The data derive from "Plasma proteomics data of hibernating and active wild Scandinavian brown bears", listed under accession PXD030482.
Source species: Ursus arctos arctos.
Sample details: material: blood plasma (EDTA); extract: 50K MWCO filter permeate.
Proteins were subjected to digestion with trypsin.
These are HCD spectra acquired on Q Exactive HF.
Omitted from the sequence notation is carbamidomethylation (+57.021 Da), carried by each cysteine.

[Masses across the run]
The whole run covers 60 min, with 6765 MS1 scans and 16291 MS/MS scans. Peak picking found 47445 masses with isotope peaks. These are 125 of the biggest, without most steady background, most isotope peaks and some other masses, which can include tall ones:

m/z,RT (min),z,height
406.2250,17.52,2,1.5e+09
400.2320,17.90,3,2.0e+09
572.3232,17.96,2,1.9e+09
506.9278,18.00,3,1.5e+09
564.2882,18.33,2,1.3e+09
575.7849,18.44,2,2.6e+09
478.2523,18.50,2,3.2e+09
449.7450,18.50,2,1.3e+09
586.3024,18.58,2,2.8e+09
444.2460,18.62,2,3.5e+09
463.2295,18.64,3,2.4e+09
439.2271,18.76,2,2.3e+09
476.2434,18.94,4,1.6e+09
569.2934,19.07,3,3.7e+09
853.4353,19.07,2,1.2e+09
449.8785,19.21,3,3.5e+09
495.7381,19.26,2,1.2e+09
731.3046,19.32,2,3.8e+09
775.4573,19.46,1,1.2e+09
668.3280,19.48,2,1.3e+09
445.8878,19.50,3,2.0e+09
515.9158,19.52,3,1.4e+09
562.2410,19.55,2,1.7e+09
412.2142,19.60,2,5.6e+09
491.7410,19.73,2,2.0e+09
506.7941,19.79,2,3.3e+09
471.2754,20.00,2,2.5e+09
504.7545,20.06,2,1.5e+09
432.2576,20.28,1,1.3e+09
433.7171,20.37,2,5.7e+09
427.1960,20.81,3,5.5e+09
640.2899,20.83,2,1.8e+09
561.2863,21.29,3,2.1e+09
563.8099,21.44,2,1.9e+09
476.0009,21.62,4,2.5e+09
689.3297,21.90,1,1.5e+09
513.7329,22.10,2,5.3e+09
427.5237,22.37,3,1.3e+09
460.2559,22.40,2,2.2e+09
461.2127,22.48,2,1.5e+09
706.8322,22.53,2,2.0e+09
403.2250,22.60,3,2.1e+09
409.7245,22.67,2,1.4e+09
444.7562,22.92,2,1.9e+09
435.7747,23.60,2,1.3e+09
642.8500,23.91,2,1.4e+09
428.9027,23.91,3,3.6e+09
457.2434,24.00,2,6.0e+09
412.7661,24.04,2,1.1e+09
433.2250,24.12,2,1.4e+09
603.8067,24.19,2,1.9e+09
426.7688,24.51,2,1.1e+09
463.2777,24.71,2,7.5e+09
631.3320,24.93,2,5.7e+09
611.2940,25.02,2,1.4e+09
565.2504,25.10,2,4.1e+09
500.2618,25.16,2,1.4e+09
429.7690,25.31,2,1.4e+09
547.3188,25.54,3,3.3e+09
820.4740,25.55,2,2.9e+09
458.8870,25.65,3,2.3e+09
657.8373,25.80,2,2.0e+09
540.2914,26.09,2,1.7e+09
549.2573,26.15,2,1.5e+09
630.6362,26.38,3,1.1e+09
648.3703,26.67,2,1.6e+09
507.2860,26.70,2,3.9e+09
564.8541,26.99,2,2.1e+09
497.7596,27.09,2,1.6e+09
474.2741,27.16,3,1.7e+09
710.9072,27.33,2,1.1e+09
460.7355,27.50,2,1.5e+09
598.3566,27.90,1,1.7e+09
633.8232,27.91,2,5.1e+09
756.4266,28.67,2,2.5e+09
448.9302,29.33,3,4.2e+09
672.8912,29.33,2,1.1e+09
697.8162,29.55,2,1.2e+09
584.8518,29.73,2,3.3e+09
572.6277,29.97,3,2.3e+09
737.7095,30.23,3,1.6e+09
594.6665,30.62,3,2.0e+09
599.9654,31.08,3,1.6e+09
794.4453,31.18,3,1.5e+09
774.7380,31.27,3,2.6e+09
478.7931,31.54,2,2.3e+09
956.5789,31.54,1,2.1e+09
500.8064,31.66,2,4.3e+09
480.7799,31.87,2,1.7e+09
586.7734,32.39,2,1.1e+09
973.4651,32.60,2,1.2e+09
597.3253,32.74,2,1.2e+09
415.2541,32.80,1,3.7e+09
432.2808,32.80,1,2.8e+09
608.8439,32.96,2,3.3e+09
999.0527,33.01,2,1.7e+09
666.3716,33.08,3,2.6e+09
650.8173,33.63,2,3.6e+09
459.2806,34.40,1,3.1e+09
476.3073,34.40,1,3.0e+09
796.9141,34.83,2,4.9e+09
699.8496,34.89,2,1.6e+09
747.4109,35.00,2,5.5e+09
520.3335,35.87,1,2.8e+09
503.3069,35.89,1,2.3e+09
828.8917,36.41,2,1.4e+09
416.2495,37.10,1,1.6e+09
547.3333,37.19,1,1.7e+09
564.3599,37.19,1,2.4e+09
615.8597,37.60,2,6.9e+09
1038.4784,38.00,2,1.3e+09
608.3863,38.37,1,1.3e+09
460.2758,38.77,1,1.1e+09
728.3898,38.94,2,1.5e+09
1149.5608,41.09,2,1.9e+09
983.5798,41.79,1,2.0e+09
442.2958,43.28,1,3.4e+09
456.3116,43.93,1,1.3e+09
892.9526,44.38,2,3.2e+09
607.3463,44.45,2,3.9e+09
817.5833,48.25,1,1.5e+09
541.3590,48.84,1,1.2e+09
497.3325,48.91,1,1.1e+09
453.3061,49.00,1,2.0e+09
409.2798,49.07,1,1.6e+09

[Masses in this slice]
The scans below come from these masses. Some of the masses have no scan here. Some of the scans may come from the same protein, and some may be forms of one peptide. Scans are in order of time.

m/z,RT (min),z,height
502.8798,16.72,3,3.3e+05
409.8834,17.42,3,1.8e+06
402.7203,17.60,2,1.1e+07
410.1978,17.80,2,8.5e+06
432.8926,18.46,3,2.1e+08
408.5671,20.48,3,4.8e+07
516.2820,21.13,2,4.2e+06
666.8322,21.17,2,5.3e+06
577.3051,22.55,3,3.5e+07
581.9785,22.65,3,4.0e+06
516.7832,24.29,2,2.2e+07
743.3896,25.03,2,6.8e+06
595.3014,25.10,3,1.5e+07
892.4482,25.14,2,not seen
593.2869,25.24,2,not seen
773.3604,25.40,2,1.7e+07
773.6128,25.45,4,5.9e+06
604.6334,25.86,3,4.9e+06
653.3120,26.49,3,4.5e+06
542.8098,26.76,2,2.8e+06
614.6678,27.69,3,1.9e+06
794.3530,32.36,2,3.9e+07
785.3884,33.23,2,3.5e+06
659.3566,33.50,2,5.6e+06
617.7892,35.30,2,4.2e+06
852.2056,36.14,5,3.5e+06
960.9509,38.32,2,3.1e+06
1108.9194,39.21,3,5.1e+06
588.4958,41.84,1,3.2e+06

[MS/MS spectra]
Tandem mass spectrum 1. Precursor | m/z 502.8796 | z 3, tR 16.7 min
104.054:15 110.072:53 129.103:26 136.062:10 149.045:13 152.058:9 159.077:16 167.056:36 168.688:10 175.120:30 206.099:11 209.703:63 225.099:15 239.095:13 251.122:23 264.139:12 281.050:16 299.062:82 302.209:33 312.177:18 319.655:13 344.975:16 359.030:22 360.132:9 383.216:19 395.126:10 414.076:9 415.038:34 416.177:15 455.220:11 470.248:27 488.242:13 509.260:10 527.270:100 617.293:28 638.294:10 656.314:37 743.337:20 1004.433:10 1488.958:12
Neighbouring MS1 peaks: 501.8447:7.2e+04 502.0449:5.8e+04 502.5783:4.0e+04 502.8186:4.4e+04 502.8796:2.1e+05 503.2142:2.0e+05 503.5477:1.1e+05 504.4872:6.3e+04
Peptide: MFHSCTSEGSAHR
Probability correct: 0.99
Source protein: Hepatocyte growth factor activator serine protease (HGFAC, A0A8M1FJU5, Ursus maritimus)
Assigned peaks: 104.054 (immonium M), 110.072 (immonium H), 159.077 (internal SA), 175.120 (y1), 225.099 (internal HS), 251.122 (a2), 264.139 (y5++), 312.177 (y2), 319.655 (y6-H2O++), 383.216 (y3), 416.177 (b3), 470.248 (y4), 509.260 (y5-H2O), 527.270 (y5), 656.314 (y6), 743.337 (y7), 1004.433 (y9)

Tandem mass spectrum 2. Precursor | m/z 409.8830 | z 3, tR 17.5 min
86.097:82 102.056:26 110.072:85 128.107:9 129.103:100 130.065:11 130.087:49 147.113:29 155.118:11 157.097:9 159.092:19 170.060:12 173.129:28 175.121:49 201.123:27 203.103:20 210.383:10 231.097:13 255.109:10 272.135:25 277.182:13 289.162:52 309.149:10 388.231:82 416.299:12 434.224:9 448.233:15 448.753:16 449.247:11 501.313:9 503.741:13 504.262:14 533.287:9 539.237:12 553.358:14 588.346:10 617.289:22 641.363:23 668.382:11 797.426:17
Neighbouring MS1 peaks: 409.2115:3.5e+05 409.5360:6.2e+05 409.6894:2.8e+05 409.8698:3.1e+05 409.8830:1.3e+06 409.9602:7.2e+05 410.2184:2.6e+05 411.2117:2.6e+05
Peptide: TTEVEDHIRK
Probability correct: 0.99
Source protein: Complement C3-like (LOC103678737, A0A452VMC9, Ursus maritimus)
Assigned peaks: 86.097 (immonium L/I), 102.056 (immonium E), 110.072 (immonium H), 129.103 (y1-H2O), 130.087 (y1-NH3), 147.113 (y1), 203.103 (b2), 277.182 (y4++), 416.299 (y3), 448.753 (y7++), 504.262 (y8-H2O++), 553.358 (y4), 668.382 (y5), 797.426 (y6)

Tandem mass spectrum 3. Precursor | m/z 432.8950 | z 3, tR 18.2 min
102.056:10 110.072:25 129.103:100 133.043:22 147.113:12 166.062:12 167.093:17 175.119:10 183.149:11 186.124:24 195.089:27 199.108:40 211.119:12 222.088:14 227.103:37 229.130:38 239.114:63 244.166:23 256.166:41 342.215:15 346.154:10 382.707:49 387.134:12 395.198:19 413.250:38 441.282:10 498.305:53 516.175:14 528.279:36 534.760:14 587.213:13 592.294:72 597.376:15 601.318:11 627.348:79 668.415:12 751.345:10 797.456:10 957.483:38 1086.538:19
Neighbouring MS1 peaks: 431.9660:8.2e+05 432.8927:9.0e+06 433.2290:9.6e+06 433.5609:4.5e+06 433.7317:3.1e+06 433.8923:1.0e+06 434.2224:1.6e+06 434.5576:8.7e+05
Peptide: [Delta:H(2)C(2)]-ALENDPHLPHK
Probability correct: 0.30
Lower-ranked matches: another sequence or form (confidence 0.70)
Source protein: E3 ubiquitin-protein ligase RNF213 (RNF213, A0A452SU24, Ursus americanus), if the peptide is right
Assigned peaks: 102.056 (immonium E), 110.072 (immonium H), 129.103 (y1-H2O), 147.113 (y1), 183.149 (a2), 534.760 (y9-H2O++), 957.483 (y8), 1086.538 (y9)

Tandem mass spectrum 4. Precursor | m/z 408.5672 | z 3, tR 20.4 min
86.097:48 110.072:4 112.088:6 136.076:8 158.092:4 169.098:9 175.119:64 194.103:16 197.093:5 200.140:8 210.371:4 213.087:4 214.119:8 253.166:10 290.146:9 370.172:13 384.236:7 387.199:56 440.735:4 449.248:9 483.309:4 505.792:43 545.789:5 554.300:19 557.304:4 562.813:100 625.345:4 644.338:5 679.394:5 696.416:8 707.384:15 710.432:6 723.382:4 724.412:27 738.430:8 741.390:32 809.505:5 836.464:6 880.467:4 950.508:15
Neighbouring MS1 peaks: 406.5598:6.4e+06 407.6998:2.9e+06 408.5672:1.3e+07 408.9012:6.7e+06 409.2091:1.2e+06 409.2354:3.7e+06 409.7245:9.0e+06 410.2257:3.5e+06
Peptide: VNLRPSGIPDR
Probability correct: 0.75
Lower-ranked matches: another sequence or form (confidence 0.25)
Assigned peaks: 86.097 (immonium L/I), 112.088 (immonium R-NH3), 158.092 (y1-NH3), 175.119 (y1), 194.103 (y3++), 197.093 (b2-NH3), 213.087 (internal PD), 214.119 (b2), 290.146 (y2), 370.172 (y3-NH3), 384.236 (internal NLR), 387.199 (y3), 440.735 (y8-NH3++), 449.248 (y8++), 483.309 (b4), 505.792 (y9++), 554.300 (y10-NH3++), 557.304 (y5), 562.813 (y10++), 644.338 (y6), 696.416 (a7), 707.384 (b7-NH3), 723.382 (y7-H2O), 724.412 (b7), 741.390 (y7), 880.467 (y8-NH3)

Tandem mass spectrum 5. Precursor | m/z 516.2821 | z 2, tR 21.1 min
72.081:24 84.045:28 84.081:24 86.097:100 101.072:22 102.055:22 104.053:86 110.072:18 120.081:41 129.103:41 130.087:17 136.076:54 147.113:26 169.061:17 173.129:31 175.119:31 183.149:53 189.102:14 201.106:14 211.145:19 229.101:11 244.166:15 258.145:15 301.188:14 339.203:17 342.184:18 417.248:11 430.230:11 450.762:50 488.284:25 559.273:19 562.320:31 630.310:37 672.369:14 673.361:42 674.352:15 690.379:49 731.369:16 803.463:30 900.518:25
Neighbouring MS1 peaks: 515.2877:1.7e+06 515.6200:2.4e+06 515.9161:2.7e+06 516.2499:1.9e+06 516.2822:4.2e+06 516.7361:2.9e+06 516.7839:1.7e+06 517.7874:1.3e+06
Peptide: MPIQSSLQK
Probability correct: 0.99
Source protein: Complement C3-like (LOC103678737, A0A452VMC9, Ursus maritimus)
Assigned peaks: 84.045 (immonium Q-NH3), 84.081 (immonium K-NH3), 86.097 (immonium L/I), 101.072 (immonium Q), 104.053 (immonium M), 129.103 (y1-H2O), 130.087 (y1-NH3), 147.113 (y1), 183.149 (internal PI-CO), 201.106 (a2), 211.145 (internal PI), 229.101 (b2), 258.145 (y2-NH3), 339.203 (internal PIQ), 342.184 (b3), 450.762 (y8++), 562.320 (y5), 672.369 (y6-H2O), 690.379 (y6), 803.463 (y7), 900.518 (y8)
Another precursor seems to contribute: IGSHAGEYGGEALER/3 at m/z 515.92, with 175.119 (y1), 417.248 (y3), 488.284 (y4), 674.352 (y6), 731.369 (y7)

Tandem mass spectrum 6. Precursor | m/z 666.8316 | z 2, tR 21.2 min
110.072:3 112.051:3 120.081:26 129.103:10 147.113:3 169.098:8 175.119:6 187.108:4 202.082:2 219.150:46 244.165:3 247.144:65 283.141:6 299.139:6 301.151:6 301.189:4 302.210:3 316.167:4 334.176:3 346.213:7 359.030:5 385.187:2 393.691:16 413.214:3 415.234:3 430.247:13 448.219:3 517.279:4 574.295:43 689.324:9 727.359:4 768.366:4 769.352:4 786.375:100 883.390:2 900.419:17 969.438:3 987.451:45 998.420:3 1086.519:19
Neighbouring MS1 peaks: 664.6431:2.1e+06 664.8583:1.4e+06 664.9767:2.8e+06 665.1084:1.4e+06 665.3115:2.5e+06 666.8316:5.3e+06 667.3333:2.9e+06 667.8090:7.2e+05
Peptide: VFVSNPDGSPASR
Probability correct: 0.99
Source protein: Complement C3-like (LOC103678737, A0A452VMC9, Ursus maritimus)
Assigned peaks: 120.081 (immonium F), 169.098 (internal PA), 175.119 (y1), 187.108 (internal VS), 202.082 (internal SN), 219.150 (a2), 247.144 (b2), 283.141 (internal VSN-H2O), 301.151 (internal VSN), 316.167 (internal FVS-H2O), 334.176 (internal FVS), 346.213 (b3), 393.691 (y8++), 413.214 (y4-NH3), 415.234 (b4-H2O), 448.219 (internal FVSN), 517.279 (y5), 574.295 (y6), 689.324 (y7), 768.366 (y8-H2O), 769.352 (y8-NH3), 786.375 (y8), 883.390 (y9-NH3), 900.419 (y9), 969.438 (y10-H2O), 987.451 (y10), 1086.519 (y11)

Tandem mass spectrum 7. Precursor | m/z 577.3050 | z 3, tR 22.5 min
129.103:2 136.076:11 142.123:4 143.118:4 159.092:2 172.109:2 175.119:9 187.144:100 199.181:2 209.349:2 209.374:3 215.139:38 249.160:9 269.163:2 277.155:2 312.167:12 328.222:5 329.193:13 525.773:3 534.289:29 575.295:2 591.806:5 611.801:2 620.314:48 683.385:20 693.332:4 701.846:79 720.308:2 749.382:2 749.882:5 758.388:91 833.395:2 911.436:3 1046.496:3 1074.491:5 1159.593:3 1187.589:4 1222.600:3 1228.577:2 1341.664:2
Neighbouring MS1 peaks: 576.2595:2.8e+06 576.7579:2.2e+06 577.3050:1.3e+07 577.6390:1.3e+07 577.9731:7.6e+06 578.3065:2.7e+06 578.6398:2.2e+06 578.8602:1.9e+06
Peptide: TIIYGDNNRPSGIPGR
Probability correct: 0.99
Source protein: Ig-like domain-containing protein (A0A452R3D9, Ursus americanus)
Assigned peaks: 136.076 (immonium Y), 175.119 (y1), 187.144 (a2), 215.139 (b2), 249.160 (internal IY-CO), 277.155 (internal IY), 312.167 (y3-NH3), 328.222 (b3), 329.193 (y3), 525.773 (y10-NH3++), 534.289 (y10++), 591.806 (y11++), 611.801 (y12-NH3++), 620.314 (y12++), 683.385 (y7), 693.332 (y13-NH3++), 701.846 (y13++), 749.382 (y14-H2O++), 749.882 (b14++), 758.388 (y14++), 1222.600 (y12-NH3)

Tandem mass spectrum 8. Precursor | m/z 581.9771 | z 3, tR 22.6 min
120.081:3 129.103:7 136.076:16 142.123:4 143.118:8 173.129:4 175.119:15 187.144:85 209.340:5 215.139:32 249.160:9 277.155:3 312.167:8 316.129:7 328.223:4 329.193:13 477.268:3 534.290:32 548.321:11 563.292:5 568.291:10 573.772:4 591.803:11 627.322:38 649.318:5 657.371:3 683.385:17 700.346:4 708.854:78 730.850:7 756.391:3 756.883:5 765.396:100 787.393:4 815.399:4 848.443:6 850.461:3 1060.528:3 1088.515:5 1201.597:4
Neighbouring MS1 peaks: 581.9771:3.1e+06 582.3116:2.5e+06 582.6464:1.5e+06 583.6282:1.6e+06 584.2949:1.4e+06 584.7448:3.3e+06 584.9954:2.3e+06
Peptide: unassigned

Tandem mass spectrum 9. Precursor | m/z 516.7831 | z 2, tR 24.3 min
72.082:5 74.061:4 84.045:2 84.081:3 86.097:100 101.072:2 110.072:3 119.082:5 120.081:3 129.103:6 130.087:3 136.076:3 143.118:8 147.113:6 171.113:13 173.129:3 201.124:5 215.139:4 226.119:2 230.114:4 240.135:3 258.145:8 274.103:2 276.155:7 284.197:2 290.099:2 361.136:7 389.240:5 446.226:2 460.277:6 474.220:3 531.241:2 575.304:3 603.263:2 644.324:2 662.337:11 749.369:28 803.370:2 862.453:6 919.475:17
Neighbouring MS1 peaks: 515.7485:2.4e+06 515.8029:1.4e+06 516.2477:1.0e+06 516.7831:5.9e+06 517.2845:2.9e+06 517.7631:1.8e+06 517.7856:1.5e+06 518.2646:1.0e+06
Peptide: LGLSSDAIEK
Probability correct: 0.99
Source protein: Cytosolic fatty-acid binding proteins domain-containing protein (A0A452QTQ0, Ursus americanus)
Assigned peaks: 84.045 (immonium E-H2O), 84.081 (immonium K-NH3), 86.097 (immonium L/I), 129.103 (y1-H2O), 130.087 (y1-NH3), 143.118 (a2), 147.113 (y1), 171.113 (b2), 173.129 (internal LS-CO), 201.124 (internal LS), 258.145 (y2-H2O), 274.103 (internal SDA), 276.155 (y2), 284.197 (b3), 290.099 (internal SSD), 361.136 (internal SSDA), 389.240 (y3), 460.277 (y4), 575.304 (y5), 644.324 (b7), 662.337 (y6), 749.369 (y7), 862.453 (y8), 919.475 (y9)

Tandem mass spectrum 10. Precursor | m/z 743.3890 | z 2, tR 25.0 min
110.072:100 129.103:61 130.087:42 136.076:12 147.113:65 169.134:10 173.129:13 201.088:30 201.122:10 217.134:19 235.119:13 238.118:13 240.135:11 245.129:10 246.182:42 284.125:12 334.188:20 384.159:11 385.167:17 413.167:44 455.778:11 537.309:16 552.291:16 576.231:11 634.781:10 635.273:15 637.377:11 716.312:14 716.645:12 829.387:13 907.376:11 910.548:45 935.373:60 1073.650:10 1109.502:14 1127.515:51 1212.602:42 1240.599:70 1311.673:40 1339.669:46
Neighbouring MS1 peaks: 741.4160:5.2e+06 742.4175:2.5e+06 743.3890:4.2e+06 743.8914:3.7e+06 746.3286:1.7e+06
Peptide: [Gln->pyro-Glu]-QTAEYPRPNSLVK
Probability correct: 0.99
Source protein: Uncharacterized protein LOC103666572 (LOC103666572, A0A384CEH5, Ursus maritimus)
Assigned peaks: 129.103 (y1-H2O), 130.087 (y1-NH3), 136.076 (immonium Y), 147.113 (y1), 173.129 (internal SL-CO), 201.088 (internal AE), 201.122 (internal SL), 246.182 (y2), 284.125 (b3), 413.167 (b4), 455.778 (y8++), 537.309 (y9++), 552.291 (internal PRPNS), 576.231 (b5), 829.387 (b7), 910.548 (y8), 1109.502 (b10-H2O), 1127.515 (b10), 1212.602 (a11), 1240.599 (b11), 1311.673 (a12), 1339.669 (b12)

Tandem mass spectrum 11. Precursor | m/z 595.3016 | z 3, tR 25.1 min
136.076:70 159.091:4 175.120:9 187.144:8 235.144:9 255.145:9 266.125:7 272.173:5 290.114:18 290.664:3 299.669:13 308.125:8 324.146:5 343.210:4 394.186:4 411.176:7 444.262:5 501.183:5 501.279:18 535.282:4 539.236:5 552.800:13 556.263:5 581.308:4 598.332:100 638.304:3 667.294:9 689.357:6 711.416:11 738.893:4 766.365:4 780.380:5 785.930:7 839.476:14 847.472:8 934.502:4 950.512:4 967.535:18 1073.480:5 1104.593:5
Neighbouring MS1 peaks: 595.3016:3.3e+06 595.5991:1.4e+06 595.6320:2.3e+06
Peptide: GSYVSWHQQLPGTAPR
Probability correct: 0.99
Source protein: Ig-like domain-containing protein (A0A452RJH1, Ursus americanus)
Assigned peaks: 136.076 (immonium Y), 159.091 (immonium W), 175.120 (y1), 255.145 (y2-NH3), 266.125 (internal HQ), 272.173 (y2), 290.114 (b3-H2O), 290.664 (y6-H2O++), 299.669 (y6++), 308.125 (b3), 324.146 (internal WH), 343.210 (y3), 394.186 (internal HQQ), 411.176 (internal SWH), 444.262 (y4), 501.279 (y5), 539.236 (internal SWHQ), 552.800 (y10++), 581.308 (y6-NH3), 598.332 (y6), 689.357 (y12++), 711.416 (y7), 738.893 (y13++), 839.476 (y8), 950.512 (y9-NH3), 967.535 (y9), 1073.480 (b9), 1104.593 (y10)

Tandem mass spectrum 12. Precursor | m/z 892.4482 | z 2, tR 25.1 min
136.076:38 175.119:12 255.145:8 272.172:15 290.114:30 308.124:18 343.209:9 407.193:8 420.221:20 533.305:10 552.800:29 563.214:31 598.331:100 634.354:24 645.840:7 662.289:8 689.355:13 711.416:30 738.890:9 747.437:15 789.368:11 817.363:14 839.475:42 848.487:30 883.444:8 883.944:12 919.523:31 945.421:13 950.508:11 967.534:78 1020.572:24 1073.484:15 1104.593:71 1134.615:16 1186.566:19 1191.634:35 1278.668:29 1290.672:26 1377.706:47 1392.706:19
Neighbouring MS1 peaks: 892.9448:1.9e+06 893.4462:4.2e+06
The same neutral mass as scan 11, in a different charge state and at about the same time. The peaks in common include that scan's y6, y7, y8, y9, y10, y10++, y12++ and y13++.
Peptide: GSYVSWHQQLPGTAPR
Probability correct: 0.99
Source protein: Ig-like domain-containing protein (A0A452RJH1, Ursus americanus)
Assigned peaks: 136.076 (immonium Y), 175.119 (y1), 255.145 (y2-NH3), 272.172 (y2), 290.114 (b3-H2O), 308.124 (b3), 343.209 (y3), 407.193 (b4), 552.800 (y10++), 598.331 (y6), 645.840 (y11++), 662.289 (b6-H2O), 689.355 (y12++), 711.416 (y7), 738.890 (y13++), 789.368 (a7), 817.363 (b7), 839.475 (y8), 883.444 (precursor-H2O++), 883.944 (precursor-H2O++ 13C), 945.421 (b8), 950.508 (y9-NH3), 967.534 (y9), 1073.484 (b9), 1104.593 (y10), 1186.566 (b10), 1290.672 (y11), 1377.706 (y12)

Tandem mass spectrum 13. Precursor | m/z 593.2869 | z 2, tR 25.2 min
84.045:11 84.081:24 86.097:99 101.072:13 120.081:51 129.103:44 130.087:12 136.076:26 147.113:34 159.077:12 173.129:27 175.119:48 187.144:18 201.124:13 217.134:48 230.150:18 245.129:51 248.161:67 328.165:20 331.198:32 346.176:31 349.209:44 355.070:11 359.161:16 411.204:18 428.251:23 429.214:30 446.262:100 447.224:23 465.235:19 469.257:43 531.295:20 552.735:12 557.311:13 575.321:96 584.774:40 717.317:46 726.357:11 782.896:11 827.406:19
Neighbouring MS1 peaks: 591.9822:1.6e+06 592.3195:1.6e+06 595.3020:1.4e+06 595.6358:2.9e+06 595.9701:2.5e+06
Peptide: RSDGSVDFFR
Probability correct: 0.90
Source protein: Ficolin 1 (FCN1, A0A452QJI0, Ursus americanus)
Assigned peaks: 120.081 (immonium F), 175.119 (y1), 469.257 (y3), 584.774 (precursor-NH3++), 717.317 (b7), 827.406 (y7)

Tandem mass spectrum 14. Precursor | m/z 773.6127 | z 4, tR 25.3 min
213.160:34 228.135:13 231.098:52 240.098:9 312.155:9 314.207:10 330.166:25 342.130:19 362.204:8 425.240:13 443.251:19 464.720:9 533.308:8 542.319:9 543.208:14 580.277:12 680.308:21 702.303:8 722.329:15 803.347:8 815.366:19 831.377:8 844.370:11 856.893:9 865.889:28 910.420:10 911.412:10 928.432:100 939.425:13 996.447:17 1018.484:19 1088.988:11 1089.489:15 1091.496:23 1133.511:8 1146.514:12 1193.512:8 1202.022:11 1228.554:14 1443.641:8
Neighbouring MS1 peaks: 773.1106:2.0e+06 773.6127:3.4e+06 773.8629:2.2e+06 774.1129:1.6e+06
Peptide: IVTEVQQDGQNFTWSQHYPGGHSMTNK via the M+2 peak
Probability correct: 0.99
Source protein: Cytosolic fatty-acid binding proteins domain-containing protein (A0A452QTQ0, Ursus americanus)
Assigned peaks: 213.160 (b2), 228.135 (internal VQ), 231.098 (internal TE), 312.155 (internal VTE-H2O), 314.207 (b3), 330.166 (internal VTE), 362.204 (y3), 425.240 (b4-H2O), 443.251 (b4), 464.720 (y9++), 542.319 (b5), 580.277 (y5), 722.329 (y13++), 815.366 (y14++), 831.377 (y8), 856.893 (y15-H2O++), 865.889 (y15++), 910.420 (y9-H2O), 911.412 (y9-NH3), 928.432 (y9), 939.425 (y16++), 996.447 (y17++), 1088.988 (y19++), 1089.489 (y19++ 13C), 1091.496 (y10), 1202.022 (y21-NH3++), 1228.554 (y11), 1443.641 (y13)

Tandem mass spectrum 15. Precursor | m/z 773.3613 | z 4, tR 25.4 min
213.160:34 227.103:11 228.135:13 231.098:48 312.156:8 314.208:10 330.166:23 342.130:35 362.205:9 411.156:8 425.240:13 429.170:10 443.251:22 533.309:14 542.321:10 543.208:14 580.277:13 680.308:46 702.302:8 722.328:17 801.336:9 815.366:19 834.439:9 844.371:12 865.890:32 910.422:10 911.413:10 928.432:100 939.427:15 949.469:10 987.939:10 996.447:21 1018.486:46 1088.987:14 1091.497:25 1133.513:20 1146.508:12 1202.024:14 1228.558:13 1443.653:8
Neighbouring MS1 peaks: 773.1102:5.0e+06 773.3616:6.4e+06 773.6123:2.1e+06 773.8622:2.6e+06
Peptide: IVTEVQQDGQNFTWSQHYPGGHSMTNK via the M+1 peak
Probability correct: 0.98
Source protein: Cytosolic fatty-acid binding proteins domain-containing protein (A0A452QTQ0, Ursus americanus)
Assigned peaks: 213.160 (b2), 228.135 (internal VQ), 231.098 (internal TE), 312.156 (internal VTE-H2O), 314.208 (b3), 330.166 (internal VTE), 362.205 (y3), 425.240 (b4-H2O), 443.251 (b4), 542.321 (b5), 580.277 (y5), 722.328 (y13++), 815.366 (y14++), 865.890 (y15++), 910.422 (y9-H2O), 911.413 (y9-NH3), 928.432 (y9), 939.427 (y16++), 987.939 (y17-NH3++), 996.447 (y17++), 1088.987 (y19++), 1091.497 (y10), 1146.508 (y20++), 1202.024 (y21-NH3++), 1228.558 (y11), 1443.653 (y13)

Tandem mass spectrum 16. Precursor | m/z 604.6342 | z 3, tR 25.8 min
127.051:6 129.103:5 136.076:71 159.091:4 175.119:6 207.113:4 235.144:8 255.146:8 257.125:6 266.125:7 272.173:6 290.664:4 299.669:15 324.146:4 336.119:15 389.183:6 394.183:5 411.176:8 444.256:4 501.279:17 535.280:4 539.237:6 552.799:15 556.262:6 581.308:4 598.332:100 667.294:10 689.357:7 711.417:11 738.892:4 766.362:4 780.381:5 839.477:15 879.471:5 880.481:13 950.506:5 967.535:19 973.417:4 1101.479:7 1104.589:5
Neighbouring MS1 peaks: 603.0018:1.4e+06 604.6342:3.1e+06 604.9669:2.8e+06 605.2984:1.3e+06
Relative to scan 11, this peptide measures about 28.00 Da heavier. Recurring here: scan 11's y6++, y7, y8, y9, y10, y10++, y12++ and y13++. Shifted by that mass: that scan's b3 to 336.119, b9 to 1101.479.
Peptide: [Formyl]-GSYVSWHQQLPGTAPR
Probability correct: 0.50
Lower-ranked matches: GS[Formyl]YVSWHQQLPGTAPR (confidence 0.35); another sequence or form (confidence 0.15)
Source protein: Ig-like domain-containing protein (A0A452RJH1, Ursus americanus)
Assigned peaks for the first candidate: 136.076 (immonium Y), 159.091 (immonium W), 175.119 (y1), 255.146 (y2-NH3), 257.125 (internal QQ), 266.125 (internal HQ), 272.173 (y2), 290.664 (y6-H2O++), 299.669 (y6++), 324.146 (internal WH), 336.119 (b3), 394.183 (internal HQQ), 411.176 (internal SWH), 444.256 (y4), 501.279 (y5), 539.237 (internal SWHQ), 552.799 (y10++), 581.308 (y6-NH3), 598.332 (y6), 689.357 (y12++), 711.417 (y7), 738.892 (y13++), 839.477 (y8), 950.506 (y9-NH3), 967.535 (y9), 973.417 (b8), 1101.479 (b9), 1104.589 (y10)

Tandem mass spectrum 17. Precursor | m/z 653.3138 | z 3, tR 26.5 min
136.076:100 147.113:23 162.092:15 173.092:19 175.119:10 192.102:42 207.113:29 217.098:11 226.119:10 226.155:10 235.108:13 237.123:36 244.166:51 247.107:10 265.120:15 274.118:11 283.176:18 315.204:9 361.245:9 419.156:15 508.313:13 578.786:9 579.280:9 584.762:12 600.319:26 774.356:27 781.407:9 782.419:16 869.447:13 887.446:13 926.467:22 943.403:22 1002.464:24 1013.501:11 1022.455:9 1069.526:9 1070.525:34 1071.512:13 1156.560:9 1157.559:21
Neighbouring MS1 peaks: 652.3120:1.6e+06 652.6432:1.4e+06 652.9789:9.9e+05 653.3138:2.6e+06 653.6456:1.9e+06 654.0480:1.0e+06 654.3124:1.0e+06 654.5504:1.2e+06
Peptide: FNTVITNPQGDYDTSTGK
Probability correct: 0.60
Lower-ranked matches: another sequence or form (confidence 0.40)
Source protein: Uncharacterized protein LOC103666572 (LOC103666572, A0A384CEH5, Ursus maritimus), if the peptide is right
Assigned peaks: 136.076 (immonium Y), 147.113 (y1), 584.762 (y11++), 869.447 (b8-H2O), 887.446 (b8), 943.403 (y9)

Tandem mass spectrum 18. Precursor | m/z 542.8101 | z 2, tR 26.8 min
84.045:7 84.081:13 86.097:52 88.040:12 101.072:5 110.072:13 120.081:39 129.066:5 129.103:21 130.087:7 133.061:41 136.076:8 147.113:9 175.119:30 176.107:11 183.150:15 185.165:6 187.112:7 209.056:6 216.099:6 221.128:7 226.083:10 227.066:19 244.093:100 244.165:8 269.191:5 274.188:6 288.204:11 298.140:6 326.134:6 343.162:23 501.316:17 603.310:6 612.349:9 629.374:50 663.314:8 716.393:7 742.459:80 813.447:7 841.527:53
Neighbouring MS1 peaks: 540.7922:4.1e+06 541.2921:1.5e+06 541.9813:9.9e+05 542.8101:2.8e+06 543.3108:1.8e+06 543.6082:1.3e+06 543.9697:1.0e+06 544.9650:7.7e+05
Peptide: DQVIQNIVR
Probability correct: 0.99
Source protein: Complement C3-like (LOC103678737, A0A452VMC9, Ursus maritimus)
Assigned peaks: 84.045 (immonium Q-NH3), 86.097 (immonium L/I), 88.040 (a1), 101.072 (immonium Q), 175.119 (y1), 216.099 (a2), 226.083 (b2-H2O), 227.066 (b2-NH3), 244.093 (b2), 274.188 (y2), 326.134 (b3-NH3), 343.162 (b3), 501.316 (y4), 612.349 (y5-NH3), 629.374 (y5), 742.459 (y6), 841.527 (y7)

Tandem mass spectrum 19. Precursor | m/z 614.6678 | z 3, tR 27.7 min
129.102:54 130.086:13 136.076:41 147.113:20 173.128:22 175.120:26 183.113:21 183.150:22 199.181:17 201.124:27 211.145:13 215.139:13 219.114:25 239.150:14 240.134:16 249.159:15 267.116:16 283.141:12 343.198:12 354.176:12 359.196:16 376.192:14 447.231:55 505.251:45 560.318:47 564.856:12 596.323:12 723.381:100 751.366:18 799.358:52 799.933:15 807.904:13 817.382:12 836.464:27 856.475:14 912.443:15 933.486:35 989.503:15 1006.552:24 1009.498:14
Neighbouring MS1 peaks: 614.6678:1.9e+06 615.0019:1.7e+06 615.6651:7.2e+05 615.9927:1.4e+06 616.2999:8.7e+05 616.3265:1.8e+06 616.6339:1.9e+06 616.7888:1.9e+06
Peptide: QKPGQAPEGLIYLASNR
Probability correct: 0.40
Lower-ranked matches: another sequence or form (confidence 0.60)
Assigned peaks: 136.076 (immonium Y), 175.120 (y1), 239.150 (b2-H2O), 240.134 (b2-NH3), 283.141 (internal PGQ), 354.176 (internal PGQA), 376.192 (y3), 447.231 (y4), 560.318 (y5), 723.381 (y6), 836.464 (y7), 989.503 (b10-NH3)

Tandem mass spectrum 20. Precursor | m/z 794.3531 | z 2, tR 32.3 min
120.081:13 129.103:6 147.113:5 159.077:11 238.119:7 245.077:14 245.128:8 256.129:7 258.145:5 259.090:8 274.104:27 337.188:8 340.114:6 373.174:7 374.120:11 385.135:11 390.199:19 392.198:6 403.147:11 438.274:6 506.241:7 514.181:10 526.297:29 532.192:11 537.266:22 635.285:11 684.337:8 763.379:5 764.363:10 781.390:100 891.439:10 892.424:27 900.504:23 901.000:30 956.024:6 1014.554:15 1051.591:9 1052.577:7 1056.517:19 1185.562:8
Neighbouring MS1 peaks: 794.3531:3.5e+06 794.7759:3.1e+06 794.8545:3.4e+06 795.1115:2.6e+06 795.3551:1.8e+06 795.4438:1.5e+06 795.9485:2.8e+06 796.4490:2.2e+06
Peptide: TGDEEFQPFFNEK
Probability correct: 0.99
Source protein: Prothrombin (F2, A0A8M1GH29, Ursus maritimus)
Assigned peaks: 120.081 (immonium F), 129.103 (y1-H2O), 147.113 (y1), 159.077 (b2), 245.077 (internal DE), 245.128 (internal PF), 258.145 (y2-H2O), 274.104 (b3), 373.174 (y3-NH3), 374.120 (internal DEE), 385.135 (b4-H2O), 390.199 (y3), 392.198 (internal PFF), 403.147 (b4), 506.241 (internal PFFN), 514.181 (b5-H2O), 532.192 (b5), 537.266 (y4), 635.285 (internal PFFNE), 684.337 (y5), 763.379 (y6-H2O), 764.363 (y6-NH3), 781.390 (y6), 891.439 (y7-H2O), 892.424 (y7-NH3), 1056.517 (y8), 1185.562 (y9)

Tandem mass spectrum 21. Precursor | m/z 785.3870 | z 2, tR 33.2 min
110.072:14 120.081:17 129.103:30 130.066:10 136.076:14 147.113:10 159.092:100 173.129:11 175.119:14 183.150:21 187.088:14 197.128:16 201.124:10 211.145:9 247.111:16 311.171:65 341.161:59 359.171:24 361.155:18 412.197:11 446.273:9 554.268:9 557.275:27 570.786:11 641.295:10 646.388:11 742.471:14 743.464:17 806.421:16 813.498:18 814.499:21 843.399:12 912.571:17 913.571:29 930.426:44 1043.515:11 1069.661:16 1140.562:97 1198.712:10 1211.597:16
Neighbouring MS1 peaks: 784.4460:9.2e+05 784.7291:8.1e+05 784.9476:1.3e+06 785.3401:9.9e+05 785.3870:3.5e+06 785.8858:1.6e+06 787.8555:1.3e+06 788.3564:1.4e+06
Peptide: ATWAPISTTSFMEK
Probability correct: 0.99
Source protein: Complement C3-like (LOC103678737, A0A452VMC9, Ursus maritimus)
Assigned peaks: 120.081 (immonium F), 129.103 (y1-H2O), 147.113 (y1), 159.092 (immonium W), 173.129 (internal IS-CO), 183.150 (internal PI-CO), 201.124 (internal IS), 211.145 (internal PI), 341.161 (b3-H2O), 359.171 (b3), 412.197 (b4-H2O), 554.268 (y4), 570.786 (y10++), 641.295 (y5), 843.399 (y7), 930.426 (y8), 1043.515 (y9), 1140.562 (y10), 1211.597 (y11)

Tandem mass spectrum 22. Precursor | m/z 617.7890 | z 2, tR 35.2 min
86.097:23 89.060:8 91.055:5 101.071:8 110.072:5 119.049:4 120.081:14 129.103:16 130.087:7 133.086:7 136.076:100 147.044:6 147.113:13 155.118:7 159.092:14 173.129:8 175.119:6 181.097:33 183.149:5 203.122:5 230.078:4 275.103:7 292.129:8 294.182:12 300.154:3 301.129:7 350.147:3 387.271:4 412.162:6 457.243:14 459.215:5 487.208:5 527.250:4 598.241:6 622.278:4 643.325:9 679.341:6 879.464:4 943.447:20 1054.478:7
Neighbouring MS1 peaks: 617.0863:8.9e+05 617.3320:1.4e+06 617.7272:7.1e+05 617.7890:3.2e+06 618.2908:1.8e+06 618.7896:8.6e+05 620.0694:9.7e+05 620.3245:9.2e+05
Peptide: YQGGWWYFK
Probability correct: 0.99
Source protein: a variant or close relative of Ficolin 1 (FCN1, A0A452QJI0, Ursus americanus)
Assigned peaks: 101.071 (immonium Q), 120.081 (immonium F), 129.103 (y1-H2O), 130.087 (y1-NH3), 136.076 (immonium Y), 147.113 (y1), 159.092 (immonium W), 275.103 (b2-NH3), 292.129 (b2), 294.182 (y2), 301.129 (internal GGW), 457.243 (y3), 487.208 (internal GGWW), 643.325 (y4), 943.447 (y7), 1054.478 (y8-NH3)

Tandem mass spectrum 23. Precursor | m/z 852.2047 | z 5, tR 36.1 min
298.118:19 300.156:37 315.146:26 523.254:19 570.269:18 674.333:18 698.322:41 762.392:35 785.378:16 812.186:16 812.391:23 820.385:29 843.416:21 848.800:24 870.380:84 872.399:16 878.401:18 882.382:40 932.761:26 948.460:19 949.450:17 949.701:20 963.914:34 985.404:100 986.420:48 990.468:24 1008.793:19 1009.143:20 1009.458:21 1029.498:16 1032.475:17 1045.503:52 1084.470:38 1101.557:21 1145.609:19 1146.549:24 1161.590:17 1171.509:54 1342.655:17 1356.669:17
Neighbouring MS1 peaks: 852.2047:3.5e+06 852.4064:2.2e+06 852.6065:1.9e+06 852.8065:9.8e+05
Peptide: none found

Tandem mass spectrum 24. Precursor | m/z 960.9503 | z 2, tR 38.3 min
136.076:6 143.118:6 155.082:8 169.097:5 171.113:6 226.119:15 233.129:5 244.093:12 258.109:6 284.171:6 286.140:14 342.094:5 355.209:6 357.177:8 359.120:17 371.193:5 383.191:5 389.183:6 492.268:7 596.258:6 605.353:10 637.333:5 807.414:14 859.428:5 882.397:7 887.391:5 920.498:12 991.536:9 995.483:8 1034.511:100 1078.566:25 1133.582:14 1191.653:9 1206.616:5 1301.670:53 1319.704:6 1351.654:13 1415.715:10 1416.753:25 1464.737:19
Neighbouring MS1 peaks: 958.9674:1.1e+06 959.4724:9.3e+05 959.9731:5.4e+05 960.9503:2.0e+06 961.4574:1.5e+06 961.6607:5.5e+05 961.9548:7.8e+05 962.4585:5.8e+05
Peptide: DQDFNPAVPLVENFCR
Probability correct: 0.90
Source protein: Prothrombin (F2, A0A8M1GH29, Ursus maritimus)
Assigned peaks: 143.118 (internal AV-CO), 169.097 (internal PA), 171.113 (internal AV), 244.093 (b2), 342.094 (b3-NH3), 359.120 (b3), 596.258 (y4), 887.391 (b8), 1034.511 (y8), 1133.582 (y9), 1301.670 (y11), 1415.715 (y12)

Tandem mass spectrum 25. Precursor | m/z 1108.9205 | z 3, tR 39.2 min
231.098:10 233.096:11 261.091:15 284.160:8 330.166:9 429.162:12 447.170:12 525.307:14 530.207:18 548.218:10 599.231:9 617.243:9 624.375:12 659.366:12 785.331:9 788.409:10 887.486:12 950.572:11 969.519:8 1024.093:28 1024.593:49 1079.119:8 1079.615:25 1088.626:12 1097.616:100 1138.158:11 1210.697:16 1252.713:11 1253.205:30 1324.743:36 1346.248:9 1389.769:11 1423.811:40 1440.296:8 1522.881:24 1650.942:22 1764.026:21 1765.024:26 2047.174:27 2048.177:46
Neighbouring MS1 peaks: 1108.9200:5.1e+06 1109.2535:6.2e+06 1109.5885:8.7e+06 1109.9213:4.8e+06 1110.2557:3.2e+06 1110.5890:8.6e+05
Peptide: EMWTSSVTEVQPSVLQVVNLPIVERPVCK
Probability correct: 0.99
Source protein: Prothrombin (F2, A0A8M1GH29, Ursus maritimus)
Assigned peaks: 231.098 (internal TE), 233.096 (a2), 261.091 (b2), 284.160 (internal PSV), 330.166 (internal VTE), 429.162 (b3-H2O), 447.170 (b3), 525.307 (internal PSVLQ), 530.207 (b4-H2O), 548.218 (b4), 617.243 (b5-H2O), 624.375 (internal PSVLQV), 659.366 (y5), 788.409 (y6), 887.486 (y7), 1024.093 (y18++), 1024.593 (y18++ 13C), 1079.119 (y19-H2O++), 1097.616 (y9), 1210.697 (y10), 1324.743 (y11), 1423.811 (y12), 1522.881 (y13), 1650.942 (y14), 1764.026 (y15), 1765.024 (y15 13C), 2047.174 (y18), 2048.177 (y18 13C)

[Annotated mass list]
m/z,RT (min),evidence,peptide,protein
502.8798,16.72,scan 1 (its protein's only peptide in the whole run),MFHSCTSEGSAHR,HGFAC (rests on one peptide)
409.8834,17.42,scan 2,TTEVEDHIRK,Complement C3-like (A0A452VMC9)
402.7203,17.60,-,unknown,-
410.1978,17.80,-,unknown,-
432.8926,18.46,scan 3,[Delta:H(2)C(2)]-ALENDPHLPHK (only a guess),"RNF213, if the peptide is right"
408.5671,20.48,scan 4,VNLRPSGIPDR (uncertain),-
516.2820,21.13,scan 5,MPIQSSLQK,Complement C3-like (A0A452VMC9)
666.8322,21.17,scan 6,VFVSNPDGSPASR,Complement C3-like (A0A452VMC9)
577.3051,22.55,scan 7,TIIYGDNNRPSGIPGR,Ig-like domain-containing protein (A0A452R3D9)
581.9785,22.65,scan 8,unknown,-
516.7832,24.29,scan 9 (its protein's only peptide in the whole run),LGLSSDAIEK,Cytosolic fatty-acid binding proteins domain-containing protein (A0A452QTQ0) (rests on one peptide)
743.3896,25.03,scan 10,[Gln->pyro-Glu]-QTAEYPRPNSLVK,Uncharacterized protein LOC103666572 (A0A384CEH5)
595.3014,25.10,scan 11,GSYVSWHQQLPGTAPR,Ig-like domain-containing protein (A0A452RJH1)
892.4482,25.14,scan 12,GSYVSWHQQLPGTAPR,Ig-like domain-containing protein (A0A452RJH1)
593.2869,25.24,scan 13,RSDGSVDFFR,FCN1
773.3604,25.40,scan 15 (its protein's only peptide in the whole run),IVTEVQQDGQNFTWSQHYPGGHSMTNK via the M+1 peak,Cytosolic fatty-acid binding proteins domain-containing protein (A0A452QTQ0) (rests on one peptide)
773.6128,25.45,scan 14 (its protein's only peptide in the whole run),IVTEVQQDGQNFTWSQHYPGGHSMTNK via the M+2 peak,Cytosolic fatty-acid binding proteins domain-containing protein (A0A452QTQ0) (rests on one peptide)
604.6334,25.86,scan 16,[Formyl]-GSYVSWHQQLPGTAPR (site uncertain),Ig-like domain-containing protein (A0A452RJH1)
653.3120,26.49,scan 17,FNTVITNPQGDYDTSTGK (uncertain),"Uncharacterized protein LOC103666572 (A0A384CEH5), if the peptide is right"
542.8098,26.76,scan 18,DQVIQNIVR,Complement C3-like (A0A452VMC9)
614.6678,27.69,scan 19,QKPGQAPEGLIYLASNR (only a guess),-
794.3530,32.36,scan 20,TGDEEFQPFFNEK,Prothrombin (A0A8M1GH29)
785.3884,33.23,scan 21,ATWAPISTTSFMEK,Complement C3-like (A0A452VMC9)
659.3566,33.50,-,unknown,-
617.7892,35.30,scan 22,YQGGWWYFK,a variant or close relative of FCN1
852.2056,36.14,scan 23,unknown,-
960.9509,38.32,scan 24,DQDFNPAVPLVENFCR,Prothrombin (A0A8M1GH29)
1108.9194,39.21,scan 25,EMWTSSVTEVQPSVLQVVNLPIVERPVCK,Prothrombin (A0A8M1GH29)
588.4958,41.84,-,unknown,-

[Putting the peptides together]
- Scans 2, 5, 6, 18 and 21: 5 peptides of Complement C3-like (LOC103678737, A0A452VMC9, Ursus maritimus). These scans cover residues 113-126, 286-294, 376-388, 917-926 and 1035-1043 of its 1662 residues.
- Scans 9, 14 and 15: 2 peptides of Cytosolic fatty-acid binding proteins domain-containing protein (A0A452QTQ0, Ursus americanus). These scans cover residues 22-31 and 37-63 of its 128 residues.
- Scans 13 and 22: 2 peptides of Ficolin 1 (FCN1, A0A452QJI0, Ursus americanus) or of its close relatives.
- Scans 20, 24 and 25: 3 peptides of Prothrombin (F2, A0A8M1GH29, Ursus maritimus). These scans cover residues 250-265, 316-328 and 510-538 of its 623 residues.